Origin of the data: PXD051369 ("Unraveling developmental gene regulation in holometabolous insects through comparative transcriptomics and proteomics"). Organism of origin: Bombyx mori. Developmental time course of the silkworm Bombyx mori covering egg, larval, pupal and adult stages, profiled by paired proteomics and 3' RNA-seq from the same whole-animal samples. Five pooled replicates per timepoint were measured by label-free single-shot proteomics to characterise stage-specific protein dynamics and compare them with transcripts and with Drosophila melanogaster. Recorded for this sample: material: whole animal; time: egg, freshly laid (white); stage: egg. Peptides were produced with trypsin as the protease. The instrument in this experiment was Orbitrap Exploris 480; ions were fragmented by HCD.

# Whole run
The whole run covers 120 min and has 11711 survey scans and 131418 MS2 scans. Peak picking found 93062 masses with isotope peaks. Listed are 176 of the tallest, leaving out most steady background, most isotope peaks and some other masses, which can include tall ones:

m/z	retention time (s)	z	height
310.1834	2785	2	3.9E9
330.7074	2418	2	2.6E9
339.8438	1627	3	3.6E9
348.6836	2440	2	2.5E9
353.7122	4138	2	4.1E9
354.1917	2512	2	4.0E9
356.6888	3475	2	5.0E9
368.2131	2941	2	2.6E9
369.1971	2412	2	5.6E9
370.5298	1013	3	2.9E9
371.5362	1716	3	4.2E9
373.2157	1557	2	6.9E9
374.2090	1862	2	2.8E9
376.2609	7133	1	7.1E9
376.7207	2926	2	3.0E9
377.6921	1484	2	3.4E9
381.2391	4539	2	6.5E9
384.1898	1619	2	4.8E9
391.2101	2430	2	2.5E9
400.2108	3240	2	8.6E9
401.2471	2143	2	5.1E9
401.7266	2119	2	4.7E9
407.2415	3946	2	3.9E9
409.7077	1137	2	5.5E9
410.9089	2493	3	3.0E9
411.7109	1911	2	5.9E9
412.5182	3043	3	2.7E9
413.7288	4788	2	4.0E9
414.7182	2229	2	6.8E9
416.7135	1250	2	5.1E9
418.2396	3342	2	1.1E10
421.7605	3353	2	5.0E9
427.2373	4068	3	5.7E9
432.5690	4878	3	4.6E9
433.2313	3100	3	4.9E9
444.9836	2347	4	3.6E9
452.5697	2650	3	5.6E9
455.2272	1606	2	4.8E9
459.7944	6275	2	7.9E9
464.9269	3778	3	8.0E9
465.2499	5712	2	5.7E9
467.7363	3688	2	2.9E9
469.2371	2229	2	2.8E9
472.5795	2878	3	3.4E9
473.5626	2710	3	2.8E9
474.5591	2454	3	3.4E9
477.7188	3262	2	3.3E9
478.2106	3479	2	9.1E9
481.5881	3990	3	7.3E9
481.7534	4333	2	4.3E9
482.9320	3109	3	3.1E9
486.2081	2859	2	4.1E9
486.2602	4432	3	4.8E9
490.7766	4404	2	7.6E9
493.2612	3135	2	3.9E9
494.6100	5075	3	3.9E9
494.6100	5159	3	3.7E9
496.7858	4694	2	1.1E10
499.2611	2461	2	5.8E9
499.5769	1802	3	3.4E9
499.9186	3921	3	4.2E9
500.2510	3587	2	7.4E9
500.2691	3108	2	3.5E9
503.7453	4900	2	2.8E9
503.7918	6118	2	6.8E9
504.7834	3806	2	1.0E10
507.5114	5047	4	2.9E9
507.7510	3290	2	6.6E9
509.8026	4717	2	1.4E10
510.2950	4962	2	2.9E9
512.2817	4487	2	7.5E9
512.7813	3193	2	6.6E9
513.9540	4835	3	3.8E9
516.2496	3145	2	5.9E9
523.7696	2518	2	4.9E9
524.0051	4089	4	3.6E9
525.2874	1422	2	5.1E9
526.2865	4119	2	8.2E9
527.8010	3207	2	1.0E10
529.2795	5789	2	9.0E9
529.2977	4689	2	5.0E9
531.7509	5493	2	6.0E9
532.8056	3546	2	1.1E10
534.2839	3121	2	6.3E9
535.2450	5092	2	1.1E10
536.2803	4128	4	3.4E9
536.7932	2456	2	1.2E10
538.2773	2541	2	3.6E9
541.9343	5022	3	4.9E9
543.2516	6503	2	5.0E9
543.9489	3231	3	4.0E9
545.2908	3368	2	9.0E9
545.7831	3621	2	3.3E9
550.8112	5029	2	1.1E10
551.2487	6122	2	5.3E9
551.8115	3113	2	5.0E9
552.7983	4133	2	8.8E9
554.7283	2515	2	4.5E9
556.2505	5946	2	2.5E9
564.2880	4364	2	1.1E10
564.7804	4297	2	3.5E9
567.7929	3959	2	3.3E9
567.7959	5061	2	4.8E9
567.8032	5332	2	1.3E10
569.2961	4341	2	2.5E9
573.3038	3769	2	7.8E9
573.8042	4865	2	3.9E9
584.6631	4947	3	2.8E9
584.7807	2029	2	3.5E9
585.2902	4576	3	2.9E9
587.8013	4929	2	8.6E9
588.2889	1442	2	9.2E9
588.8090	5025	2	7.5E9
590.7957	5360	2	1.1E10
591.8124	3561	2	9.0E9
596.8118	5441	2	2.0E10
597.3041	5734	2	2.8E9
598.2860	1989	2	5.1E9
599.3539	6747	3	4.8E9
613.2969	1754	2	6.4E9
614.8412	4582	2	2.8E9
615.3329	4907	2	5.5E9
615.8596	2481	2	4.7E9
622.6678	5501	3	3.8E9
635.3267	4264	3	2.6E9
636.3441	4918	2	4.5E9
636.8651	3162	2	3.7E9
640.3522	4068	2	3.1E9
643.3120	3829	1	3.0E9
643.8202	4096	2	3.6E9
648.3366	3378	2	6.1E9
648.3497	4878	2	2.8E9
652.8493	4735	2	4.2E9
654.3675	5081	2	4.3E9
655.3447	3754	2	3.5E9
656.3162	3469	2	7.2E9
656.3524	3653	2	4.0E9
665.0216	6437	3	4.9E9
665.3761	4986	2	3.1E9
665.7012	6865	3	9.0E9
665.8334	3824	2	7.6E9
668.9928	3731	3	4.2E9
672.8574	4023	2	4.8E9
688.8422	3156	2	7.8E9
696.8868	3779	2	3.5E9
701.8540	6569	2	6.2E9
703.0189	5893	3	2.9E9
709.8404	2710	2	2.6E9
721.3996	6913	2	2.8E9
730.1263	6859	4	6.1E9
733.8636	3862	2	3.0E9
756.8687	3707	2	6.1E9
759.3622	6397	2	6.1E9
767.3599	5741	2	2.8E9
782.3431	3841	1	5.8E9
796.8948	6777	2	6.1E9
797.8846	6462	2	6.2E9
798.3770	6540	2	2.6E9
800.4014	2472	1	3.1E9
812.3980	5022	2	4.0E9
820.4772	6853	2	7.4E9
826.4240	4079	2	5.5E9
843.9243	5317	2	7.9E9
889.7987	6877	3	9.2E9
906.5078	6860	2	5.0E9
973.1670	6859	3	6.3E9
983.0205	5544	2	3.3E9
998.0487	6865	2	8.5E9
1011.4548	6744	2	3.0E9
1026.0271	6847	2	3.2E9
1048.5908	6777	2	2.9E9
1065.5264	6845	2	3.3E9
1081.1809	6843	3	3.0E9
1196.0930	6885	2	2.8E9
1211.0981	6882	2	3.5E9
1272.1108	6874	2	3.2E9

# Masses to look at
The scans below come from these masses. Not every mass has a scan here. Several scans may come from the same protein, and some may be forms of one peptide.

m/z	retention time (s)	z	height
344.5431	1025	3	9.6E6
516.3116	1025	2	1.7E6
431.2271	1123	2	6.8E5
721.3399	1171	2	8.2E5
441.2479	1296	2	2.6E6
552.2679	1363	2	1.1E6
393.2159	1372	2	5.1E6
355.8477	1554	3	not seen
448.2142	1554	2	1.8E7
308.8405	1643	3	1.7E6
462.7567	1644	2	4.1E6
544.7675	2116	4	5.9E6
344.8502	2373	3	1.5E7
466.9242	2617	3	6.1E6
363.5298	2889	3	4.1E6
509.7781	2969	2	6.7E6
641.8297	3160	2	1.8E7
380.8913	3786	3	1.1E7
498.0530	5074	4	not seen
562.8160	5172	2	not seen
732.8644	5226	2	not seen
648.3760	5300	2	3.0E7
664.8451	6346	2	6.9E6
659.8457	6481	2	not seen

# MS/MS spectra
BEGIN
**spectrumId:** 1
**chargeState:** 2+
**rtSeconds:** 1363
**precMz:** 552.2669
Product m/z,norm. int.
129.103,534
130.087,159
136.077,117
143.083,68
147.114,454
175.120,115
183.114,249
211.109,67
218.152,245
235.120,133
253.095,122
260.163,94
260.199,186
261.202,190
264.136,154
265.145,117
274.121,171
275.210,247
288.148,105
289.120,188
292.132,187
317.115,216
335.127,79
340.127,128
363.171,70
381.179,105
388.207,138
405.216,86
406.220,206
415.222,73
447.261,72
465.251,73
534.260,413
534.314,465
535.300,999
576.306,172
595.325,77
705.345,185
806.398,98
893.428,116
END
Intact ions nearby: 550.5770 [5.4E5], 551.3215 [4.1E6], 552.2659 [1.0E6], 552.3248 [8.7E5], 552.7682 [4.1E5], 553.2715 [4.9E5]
Possible peptides:
1. [Gln->pyro-Glu]-QVSTEEGDKK	99%
Fragment annotation:
y1-H2O	129.10
y1	147.11
a2	183.11
y2	275.21
y6	705.35
y5	576.31
y1-NH3	130.09
y8	893.43
b4-H2O	381.18
y7	806.40
y4	447.26
b2	211.11

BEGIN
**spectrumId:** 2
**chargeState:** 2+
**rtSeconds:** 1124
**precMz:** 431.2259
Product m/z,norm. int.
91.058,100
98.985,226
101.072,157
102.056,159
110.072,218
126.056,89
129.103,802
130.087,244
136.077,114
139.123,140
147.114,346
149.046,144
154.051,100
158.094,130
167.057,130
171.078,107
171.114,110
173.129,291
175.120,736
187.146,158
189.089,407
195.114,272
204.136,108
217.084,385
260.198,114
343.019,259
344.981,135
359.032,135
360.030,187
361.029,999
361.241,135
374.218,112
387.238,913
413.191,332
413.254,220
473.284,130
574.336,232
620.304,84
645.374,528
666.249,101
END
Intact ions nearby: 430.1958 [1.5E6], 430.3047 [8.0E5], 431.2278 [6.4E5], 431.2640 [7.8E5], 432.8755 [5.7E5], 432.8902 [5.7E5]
Possible peptides:
1. SEATVQAR	90%
Fragment annotation:
y1	175.12
y6	645.37
a2	189.09
b2	217.08
y5	574.34
E immonium	102.06
Q immonium	101.07
y1-NH3	158.09
y4	473.28
y3	374.22

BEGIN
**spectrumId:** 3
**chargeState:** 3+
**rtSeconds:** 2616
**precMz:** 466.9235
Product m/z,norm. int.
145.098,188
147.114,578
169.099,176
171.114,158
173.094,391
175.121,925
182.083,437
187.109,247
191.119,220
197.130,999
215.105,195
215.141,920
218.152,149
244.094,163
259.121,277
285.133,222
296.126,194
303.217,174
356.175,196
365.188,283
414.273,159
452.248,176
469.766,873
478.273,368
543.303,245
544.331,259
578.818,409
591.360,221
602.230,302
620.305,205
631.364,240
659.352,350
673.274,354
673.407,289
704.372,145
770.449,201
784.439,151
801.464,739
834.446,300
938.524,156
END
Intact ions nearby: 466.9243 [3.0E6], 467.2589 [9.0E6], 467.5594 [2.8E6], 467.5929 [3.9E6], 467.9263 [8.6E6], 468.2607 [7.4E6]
Possible peptides:
1. EIAFHQEQIKR	99%
Fragment annotation:
y1	175.12
a2	215.14
y7^2	469.77
y6	801.46
y9^2	578.82
y5	673.41
y8^2	543.30
internal AFH	356.18
y2	303.22
y7	938.52
y6-NH3	784.44

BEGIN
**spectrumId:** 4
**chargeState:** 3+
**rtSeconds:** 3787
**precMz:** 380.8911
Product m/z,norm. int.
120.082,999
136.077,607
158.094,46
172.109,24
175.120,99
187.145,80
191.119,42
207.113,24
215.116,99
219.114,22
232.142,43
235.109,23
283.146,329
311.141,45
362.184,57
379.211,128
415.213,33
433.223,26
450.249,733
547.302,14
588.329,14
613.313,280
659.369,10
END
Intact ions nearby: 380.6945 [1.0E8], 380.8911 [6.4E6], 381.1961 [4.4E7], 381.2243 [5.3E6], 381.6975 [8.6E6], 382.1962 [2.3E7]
Possible peptides:
1. TLLGPAHLYR	90%
Fragment annotation:
Y immonium	136.08
y1	175.12
a2	187.15
y1-NH3	158.09
y4	588.33
y5	659.37

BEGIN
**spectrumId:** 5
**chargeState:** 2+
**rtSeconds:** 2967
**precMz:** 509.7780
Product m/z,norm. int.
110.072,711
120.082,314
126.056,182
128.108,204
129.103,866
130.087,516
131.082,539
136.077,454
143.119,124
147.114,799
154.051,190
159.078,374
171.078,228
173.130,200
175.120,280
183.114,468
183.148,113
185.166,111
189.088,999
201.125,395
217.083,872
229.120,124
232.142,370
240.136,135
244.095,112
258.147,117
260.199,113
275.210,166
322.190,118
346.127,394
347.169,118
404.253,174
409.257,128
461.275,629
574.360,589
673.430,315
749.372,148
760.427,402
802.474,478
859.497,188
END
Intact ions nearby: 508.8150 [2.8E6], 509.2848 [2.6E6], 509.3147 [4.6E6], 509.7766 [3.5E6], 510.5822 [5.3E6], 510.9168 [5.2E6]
Possible peptides:
1. SEEVIGGSIK	99%
Fragment annotation:
a2	189.09
b2	217.08
y1-H2O	129.10
y1	147.11
y5	461.28
y6	574.36
y1-NH3	130.09
y8	802.47
internal SI-H2O	183.11
internal SI	201.13
b3	346.13
y7	673.43
internal SI-CO	173.13
y4	404.25
internal GSI-H2O	240.14
internal EV	229.12
internal GSI	258.15
y2	260.20

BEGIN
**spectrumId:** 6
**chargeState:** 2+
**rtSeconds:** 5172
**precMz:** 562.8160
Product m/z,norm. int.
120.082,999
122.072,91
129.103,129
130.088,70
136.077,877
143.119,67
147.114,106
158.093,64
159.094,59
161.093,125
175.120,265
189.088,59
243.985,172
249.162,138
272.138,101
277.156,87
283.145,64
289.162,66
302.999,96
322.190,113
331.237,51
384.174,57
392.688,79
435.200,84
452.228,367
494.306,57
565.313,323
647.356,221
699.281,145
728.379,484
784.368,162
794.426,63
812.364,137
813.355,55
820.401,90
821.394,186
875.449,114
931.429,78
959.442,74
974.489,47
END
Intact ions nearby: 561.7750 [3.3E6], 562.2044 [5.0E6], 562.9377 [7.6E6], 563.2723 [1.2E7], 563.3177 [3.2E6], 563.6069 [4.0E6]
Possible peptides:
1. TSDTLLYALK	90%
Fragment annotation:
Y immonium	136.08
y1-H2O	129.10
a2	161.09
y1	147.11
y1-NH3	130.09
b2	189.09
y4	494.31
y3	331.24

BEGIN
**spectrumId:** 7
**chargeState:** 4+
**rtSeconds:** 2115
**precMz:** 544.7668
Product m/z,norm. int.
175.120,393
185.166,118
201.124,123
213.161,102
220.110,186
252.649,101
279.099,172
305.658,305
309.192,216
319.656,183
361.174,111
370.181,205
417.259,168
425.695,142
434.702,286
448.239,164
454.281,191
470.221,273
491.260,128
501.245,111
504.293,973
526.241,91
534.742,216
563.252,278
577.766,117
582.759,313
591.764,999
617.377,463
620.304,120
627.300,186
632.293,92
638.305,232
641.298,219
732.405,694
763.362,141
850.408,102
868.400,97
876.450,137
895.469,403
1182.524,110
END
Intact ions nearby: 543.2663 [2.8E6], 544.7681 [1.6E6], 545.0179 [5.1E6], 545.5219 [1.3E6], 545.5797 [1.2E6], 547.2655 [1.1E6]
Possible peptides:
1. GTRGEHTEAEGGVYDISNKR	99%
Fragment annotation:
b12^2	591.76
y4	504.29
y6	732.41
y5	617.38
y7	895.47
y1	175.12
b12-H2O^2	582.76
b8^2	434.70
b11^2	563.25
b9^2	470.22
b6	638.31
b13^2	641.30
y5^2	309.19
b10^2	534.74
b7^2	370.18
b6^2	319.66
internal YD	279.10
y3	417.26
y7^2	448.24
b8-H2O^2	425.70
internal IS	201.12
b7-H2O^2	361.17
b5	501.25
b12	1182.52
y4^2	252.65
b8	868.40
b13-H2O^2	632.29

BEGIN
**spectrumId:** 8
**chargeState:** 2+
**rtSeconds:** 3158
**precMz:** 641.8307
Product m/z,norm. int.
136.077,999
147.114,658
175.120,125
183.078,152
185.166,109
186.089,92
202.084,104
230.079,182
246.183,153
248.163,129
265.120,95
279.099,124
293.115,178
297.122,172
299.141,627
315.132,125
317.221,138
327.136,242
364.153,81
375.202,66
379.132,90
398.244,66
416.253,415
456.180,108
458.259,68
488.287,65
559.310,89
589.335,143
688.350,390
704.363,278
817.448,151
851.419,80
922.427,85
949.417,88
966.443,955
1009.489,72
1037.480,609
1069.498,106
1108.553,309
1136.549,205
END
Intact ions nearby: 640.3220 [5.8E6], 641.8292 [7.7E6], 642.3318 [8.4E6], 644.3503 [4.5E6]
Possible peptides:
1. RMGLTEYDAVK	99%
Fragment annotation:
Y immonium	136.08
b8	966.44
y1	147.11
b9	1037.48
b6	688.35
y10-H2O	1108.55
b10	1136.55
internal EY	293.12
y2	246.18
y3	317.22
internal YD	279.10
internal EY-CO	265.12
b5	559.31
b8-NH3	949.42
b7	851.42
a9	1009.49
b4	458.26

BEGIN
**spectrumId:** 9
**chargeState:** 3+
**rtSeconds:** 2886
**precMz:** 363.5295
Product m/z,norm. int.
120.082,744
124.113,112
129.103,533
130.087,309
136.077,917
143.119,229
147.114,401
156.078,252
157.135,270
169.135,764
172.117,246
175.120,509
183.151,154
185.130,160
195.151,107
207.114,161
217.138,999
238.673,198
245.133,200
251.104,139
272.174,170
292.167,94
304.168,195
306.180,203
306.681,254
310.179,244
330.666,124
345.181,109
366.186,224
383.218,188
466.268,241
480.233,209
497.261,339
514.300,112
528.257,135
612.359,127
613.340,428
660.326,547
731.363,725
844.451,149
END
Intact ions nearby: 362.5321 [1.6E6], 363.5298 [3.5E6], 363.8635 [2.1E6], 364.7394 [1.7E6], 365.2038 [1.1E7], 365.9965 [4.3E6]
Possible peptides:
1. IMLAYNHAR	99%
Fragment annotation:
a2	217.14
Y immonium	136.08
y6	731.36
y5	660.33
y1	175.12
y4	497.26
internal LA-CO	157.14
y6^2	366.19
y4-NH3	480.23
b2	245.13
y3	383.22
internal LA	185.13
y7	844.45
y5^2	330.67

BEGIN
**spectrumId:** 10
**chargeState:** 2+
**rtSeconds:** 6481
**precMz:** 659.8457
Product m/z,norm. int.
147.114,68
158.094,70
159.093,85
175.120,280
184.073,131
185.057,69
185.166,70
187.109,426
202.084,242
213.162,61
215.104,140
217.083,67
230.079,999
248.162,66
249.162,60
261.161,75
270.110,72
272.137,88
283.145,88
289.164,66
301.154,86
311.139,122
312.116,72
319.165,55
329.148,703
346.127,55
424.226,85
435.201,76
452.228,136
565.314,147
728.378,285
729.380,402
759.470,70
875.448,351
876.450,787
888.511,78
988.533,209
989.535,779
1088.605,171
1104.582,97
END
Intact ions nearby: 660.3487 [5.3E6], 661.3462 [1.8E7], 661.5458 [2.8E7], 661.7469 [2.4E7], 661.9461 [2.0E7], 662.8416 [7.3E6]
Possible peptides:
1. DVSEEVADLLTK	90%
Fragment annotation:
a2	187.11
b2	215.10
y10	1104.58
y8	888.51
y7	759.47
y1	147.11
y2	248.16

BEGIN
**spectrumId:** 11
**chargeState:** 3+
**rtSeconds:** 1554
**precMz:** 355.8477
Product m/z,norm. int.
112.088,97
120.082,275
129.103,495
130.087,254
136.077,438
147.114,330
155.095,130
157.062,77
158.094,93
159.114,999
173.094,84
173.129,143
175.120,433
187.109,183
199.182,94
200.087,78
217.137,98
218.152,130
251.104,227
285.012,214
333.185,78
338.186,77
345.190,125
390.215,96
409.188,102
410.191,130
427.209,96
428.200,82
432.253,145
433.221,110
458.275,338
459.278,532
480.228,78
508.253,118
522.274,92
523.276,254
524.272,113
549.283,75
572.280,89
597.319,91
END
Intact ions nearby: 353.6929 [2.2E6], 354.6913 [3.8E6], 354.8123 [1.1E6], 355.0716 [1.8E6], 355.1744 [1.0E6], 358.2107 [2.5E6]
Possible peptides: none found

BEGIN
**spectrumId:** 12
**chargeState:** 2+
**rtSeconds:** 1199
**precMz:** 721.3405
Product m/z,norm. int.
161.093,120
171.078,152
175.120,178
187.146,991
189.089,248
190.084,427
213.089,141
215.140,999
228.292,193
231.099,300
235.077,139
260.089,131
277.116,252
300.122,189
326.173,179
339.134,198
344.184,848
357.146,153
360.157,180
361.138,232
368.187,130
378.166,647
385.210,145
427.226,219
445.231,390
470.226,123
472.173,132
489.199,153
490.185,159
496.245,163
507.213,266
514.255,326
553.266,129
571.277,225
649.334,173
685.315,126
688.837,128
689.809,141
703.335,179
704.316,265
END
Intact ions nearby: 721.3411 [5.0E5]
Possible peptides: unassigned

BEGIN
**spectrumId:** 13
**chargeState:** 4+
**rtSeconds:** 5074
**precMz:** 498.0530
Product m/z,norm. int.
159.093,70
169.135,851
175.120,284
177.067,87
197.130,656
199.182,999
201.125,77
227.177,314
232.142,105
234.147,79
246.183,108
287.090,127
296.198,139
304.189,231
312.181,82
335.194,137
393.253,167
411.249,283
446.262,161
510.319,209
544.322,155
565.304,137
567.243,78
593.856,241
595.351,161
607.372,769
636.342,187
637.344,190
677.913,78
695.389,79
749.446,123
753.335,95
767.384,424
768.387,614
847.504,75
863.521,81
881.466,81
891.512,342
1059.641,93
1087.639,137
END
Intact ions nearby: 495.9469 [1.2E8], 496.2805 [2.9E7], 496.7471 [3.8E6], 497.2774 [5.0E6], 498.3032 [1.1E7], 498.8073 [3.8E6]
Possible peptides:
1. VPVPVQVDRPVPVPVVHR	99%
Fragment annotation:
a2	169.14
y5	607.37
b2	197.13
y1	175.12
y3	411.25
b11^2	593.86
y5^2	304.19
y4	510.32
b4	393.25
b10^2	544.32
b3	296.20
b10	1087.64
y13^2	749.45
a10	1059.64
y2	312.18
internal PVQVDR	695.39
y15^2	847.50

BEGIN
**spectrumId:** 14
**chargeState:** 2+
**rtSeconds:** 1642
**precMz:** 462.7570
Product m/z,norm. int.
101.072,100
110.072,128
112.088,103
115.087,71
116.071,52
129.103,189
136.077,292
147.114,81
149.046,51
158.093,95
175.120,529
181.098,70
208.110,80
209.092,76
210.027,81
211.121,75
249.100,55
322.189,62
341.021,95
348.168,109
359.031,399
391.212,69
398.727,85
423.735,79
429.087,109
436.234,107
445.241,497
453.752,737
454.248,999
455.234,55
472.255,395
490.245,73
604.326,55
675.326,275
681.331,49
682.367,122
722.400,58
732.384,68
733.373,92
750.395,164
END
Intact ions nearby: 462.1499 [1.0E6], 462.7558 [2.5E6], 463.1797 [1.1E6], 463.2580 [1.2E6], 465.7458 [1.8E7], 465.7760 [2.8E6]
Possible peptides:
1. QPARPAER	40%
Fragment annotation:
precursor-NH3^2	454.25
precursor-H2O^2	453.75
y1	175.12
y4	472.26
b7	750.40
y6-NH3	682.37
b4-NH3	436.23
R-NH3 immonium	112.09
a1	101.07
y1-NH3	158.09
b7-NH3	733.37
y7^2	398.73
b2-H2O	208.11
b2-NH3	209.09
b7-H2O	732.38
y4-NH3	455.23
b6-NH3	604.33

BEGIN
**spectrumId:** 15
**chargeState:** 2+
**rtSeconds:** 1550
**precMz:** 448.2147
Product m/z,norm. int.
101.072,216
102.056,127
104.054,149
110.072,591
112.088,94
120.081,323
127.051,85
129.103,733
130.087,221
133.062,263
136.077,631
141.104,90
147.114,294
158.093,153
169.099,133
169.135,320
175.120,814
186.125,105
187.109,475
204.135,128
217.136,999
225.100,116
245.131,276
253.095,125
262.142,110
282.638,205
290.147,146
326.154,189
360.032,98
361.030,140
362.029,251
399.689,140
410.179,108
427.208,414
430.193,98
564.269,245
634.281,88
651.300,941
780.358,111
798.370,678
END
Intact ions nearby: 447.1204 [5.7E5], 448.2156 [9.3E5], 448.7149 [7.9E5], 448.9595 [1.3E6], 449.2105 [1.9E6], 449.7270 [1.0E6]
Possible peptides:
1. PFSHHDR	99%
Fragment annotation:
a2	217.14
y5	651.30
y1	175.12
y6	798.37
H immonium	110.07
y3	427.21
F immonium	120.08
b2	245.13
y4	564.27
y4^2	282.64
y5^2	326.15
y1-NH3	158.09
y2	290.15
y6^2	399.69
internal HD	253.10
internal SH	225.10
y6-H2O	780.36
y3-NH3	410.18
R-NH3 immonium	112.09

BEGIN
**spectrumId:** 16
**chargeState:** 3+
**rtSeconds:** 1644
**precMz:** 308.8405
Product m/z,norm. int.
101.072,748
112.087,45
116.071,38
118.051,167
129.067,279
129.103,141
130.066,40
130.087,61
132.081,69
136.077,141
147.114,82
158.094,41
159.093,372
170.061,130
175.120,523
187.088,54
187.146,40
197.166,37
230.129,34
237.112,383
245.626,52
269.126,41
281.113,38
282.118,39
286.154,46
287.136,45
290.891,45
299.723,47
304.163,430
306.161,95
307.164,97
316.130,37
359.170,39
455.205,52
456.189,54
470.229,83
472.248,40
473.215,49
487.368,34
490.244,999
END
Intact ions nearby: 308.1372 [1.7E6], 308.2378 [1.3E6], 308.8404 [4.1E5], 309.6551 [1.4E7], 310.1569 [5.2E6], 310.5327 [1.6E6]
Possible peptides:
1. QPARPAER	50%
Fragment annotation:
a1	101.07
y1	175.12
y2	304.16
y5-NH3^2	306.16
y2-H2O	286.15
y2-NH3	287.14
R-NH3 immonium	112.09
y1-NH3	158.09
y4	472.25

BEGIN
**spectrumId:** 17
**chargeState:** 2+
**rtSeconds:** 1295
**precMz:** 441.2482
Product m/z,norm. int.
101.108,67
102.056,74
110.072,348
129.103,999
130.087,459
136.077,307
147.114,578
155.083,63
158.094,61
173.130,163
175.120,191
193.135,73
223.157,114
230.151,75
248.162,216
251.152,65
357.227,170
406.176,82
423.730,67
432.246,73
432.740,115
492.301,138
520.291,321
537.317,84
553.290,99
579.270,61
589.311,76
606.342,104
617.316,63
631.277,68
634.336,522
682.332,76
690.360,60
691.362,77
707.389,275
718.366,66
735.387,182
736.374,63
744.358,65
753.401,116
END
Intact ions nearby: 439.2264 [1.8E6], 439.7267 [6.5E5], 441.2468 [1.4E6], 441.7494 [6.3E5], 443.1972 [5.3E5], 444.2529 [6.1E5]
Possible peptides:
1. RLSYNTK	99%
Fragment annotation:
y1-H2O	129.10
y1	147.11
b5	634.34
y1-NH3	130.09
b4	520.29
Y immonium	136.08
a6	707.39
y2	248.16
b6	735.39
b3	357.23
precursor-NH3^2	432.74
a5	606.34
y2-H2O	230.15
precursor-H2O^2	432.25
K immonium	101.11

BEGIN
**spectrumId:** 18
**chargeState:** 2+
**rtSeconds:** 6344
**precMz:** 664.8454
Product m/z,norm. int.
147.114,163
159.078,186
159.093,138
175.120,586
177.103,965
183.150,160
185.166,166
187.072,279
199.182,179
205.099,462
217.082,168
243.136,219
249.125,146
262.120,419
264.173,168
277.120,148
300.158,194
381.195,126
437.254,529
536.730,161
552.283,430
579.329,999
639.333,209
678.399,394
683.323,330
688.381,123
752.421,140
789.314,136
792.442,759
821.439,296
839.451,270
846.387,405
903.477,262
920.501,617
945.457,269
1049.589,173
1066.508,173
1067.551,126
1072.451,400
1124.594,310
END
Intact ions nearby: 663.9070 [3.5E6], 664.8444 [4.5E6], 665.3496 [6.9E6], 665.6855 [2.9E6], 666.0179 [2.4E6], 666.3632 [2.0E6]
Possible peptides:
1. GFGFQNVGSFIR	99%
Fragment annotation:
y5	579.33
a2	177.10
y7	792.44
y8	920.50
y1	175.12
b2	205.10
b3	262.12
y6	678.40
y10	1124.59
y8-NH3	903.48
Probable second peptide in the scan: IVSMHALSPIVYMNYVR (3+, m/z 665.02): y3 437.25, b6 639.33, b7 752.42, b8 839.45, b10 1049.59

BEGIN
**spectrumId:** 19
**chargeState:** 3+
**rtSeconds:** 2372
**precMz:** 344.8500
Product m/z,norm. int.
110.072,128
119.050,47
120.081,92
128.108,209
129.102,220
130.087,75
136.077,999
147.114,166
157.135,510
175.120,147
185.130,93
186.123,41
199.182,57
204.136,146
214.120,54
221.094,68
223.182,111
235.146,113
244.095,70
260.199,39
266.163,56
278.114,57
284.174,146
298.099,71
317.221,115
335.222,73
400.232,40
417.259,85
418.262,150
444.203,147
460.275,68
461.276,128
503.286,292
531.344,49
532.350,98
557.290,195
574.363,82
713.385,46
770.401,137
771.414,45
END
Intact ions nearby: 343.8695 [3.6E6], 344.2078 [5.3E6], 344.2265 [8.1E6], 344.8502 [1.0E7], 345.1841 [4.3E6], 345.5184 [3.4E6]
Possible peptides:
1. VYGGVLC[Carbamidomethyl]HK	99%
Fragment annotation:
Y immonium	136.08
y1-H2O	129.10
y4	557.29
y1	147.11
y3	444.20
y2	284.17
y7	770.40
H immonium	110.07
a2	235.15
y1-NH3	130.09
internal YGG	278.11
y2-H2O	266.16
internal GGV	214.12
y6	713.39

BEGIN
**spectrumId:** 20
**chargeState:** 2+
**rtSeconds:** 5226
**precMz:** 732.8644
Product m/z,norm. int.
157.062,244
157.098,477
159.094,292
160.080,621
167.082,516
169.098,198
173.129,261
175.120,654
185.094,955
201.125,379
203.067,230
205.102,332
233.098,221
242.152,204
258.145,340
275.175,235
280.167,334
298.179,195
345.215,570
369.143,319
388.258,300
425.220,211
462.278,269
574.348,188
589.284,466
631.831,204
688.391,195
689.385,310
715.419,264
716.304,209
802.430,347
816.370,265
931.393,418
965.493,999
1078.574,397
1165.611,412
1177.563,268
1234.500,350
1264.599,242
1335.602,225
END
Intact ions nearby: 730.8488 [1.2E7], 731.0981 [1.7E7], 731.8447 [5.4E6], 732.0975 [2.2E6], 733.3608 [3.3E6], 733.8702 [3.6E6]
Possible peptides:
1. SDPSIYNNWLQK	99%
Fragment annotation:
y7	965.49
y9	1165.61
y8	1078.57
y6	802.43
y2-NH3	258.15
internal PSI-H2O	280.17
b4-H2O	369.14
y3	388.26
W immonium	159.09
y2	275.18
b2	203.07
y10^2	631.83
internal PSI	298.18
y5	688.39
y4	574.35

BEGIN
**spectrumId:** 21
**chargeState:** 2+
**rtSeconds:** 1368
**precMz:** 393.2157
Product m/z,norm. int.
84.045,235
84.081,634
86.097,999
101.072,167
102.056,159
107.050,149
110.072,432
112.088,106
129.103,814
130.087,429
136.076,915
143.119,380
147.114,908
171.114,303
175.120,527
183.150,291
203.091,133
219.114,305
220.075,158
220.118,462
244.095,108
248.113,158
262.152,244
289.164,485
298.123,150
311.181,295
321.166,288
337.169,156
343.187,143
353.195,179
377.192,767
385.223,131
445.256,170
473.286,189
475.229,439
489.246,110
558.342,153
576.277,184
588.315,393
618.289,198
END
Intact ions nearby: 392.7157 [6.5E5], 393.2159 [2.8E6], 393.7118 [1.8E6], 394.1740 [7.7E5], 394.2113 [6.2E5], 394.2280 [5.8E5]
Possible peptides: no peptide assigned

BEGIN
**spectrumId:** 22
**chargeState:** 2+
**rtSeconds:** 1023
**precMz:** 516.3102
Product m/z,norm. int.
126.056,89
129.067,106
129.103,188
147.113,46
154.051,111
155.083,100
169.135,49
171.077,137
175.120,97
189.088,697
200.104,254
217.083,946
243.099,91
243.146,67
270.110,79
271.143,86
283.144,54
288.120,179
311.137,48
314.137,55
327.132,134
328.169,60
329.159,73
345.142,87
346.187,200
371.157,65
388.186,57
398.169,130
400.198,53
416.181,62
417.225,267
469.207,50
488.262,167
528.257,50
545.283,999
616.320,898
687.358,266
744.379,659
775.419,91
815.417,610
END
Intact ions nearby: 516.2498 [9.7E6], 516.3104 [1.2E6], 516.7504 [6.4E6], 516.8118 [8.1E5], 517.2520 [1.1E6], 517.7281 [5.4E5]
Possible peptides:
1. KKLEEVASK	90%
Fragment annotation:
y1-H2O	129.10
y7	775.42
y1	147.11

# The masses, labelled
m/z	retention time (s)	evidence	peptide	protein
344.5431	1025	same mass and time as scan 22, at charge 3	KKLEEVASK	arginine kinase (K4PWX1)
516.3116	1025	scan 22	KKLEEVASK	arginine kinase (K4PWX1)
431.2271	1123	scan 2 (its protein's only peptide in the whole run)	SEATVQAR	KIF-binding protein (A0A8R1WLR1) (rests on one peptide)
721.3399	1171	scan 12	unknown	-
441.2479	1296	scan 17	RLSYNTK	RpL34
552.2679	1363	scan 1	[Gln->pyro-Glu]-QVSTEEGDKK	Ras small monomeric GTPase Rab6 (Q2F5M6)
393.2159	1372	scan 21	unknown	-
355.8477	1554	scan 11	unknown	-
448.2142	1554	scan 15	PFSHHDR	arginine kinase (K4PWX1)
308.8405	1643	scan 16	QPARPAER (uncertain)	RpL34, if the peptide is right
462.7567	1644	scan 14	QPARPAER (only a guess)	RpL34, if the peptide is right
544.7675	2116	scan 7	GTRGEHTEAEGGVYDISNKR	arginine kinase (K4PWX1)
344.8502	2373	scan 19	VYGGVLC[Carbamidomethyl]HK	RpL34
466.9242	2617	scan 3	EIAFHQEQIKR	ATP synthase F1 subunit epsilon (A0FDQ6)
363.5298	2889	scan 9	IMLAYNHAR	Heparan-alpha-glucosaminide N-acetyltransferase (A0A8R2M444)
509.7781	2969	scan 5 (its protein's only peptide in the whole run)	SEEVIGGSIK	BmubcD4 (rests on one peptide)
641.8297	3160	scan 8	RMGLTEYDAVK	arginine kinase (K4PWX1)
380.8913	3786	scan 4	TLLGPAHLYR	Heparan-alpha-glucosaminide N-acetyltransferase (A0A8R2M444)
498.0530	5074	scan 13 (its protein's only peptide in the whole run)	VPVPVQVDRPVPVPVVHR	CPG38 (rests on one peptide)
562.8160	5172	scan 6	TSDTLLYALK	Heparan-alpha-glucosaminide N-acetyltransferase (A0A8R2M444)
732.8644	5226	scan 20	SDPSIYNNWLQK	Ku domain-containing protein (A0A8R2M6E9)
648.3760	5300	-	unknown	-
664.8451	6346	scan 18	GFGFQNVGSFIR	Heparan-alpha-glucosaminide N-acetyltransferase (A0A8R2M444)
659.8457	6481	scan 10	DVSEEVADLLTK	TBC1 domain family member 15 (A0A8R2C7J6)

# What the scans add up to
- Scans 4, 6, 9 and 18: 4 peptides of Heparan-alpha-glucosaminide N-acetyltransferase (A0A8R2M444). These scans cover residues 2-13, 65-74, 383-392 and 430-438 of its 571 residues.
- Scans 7, 8, 15 and 22: 4 peptides of arginine kinase (AK, K4PWX1). These scans cover residues 287-293, 324-332 and 339-369 of its 385 residues.
- Scans 17 and 19: 2 peptides of Large ribosomal subunit protein eL34 (RpL34, Q5UAQ5). These scans cover residues 10-16 and 75-83 of its 119 residues. Scans 14 and 16 may belong here too.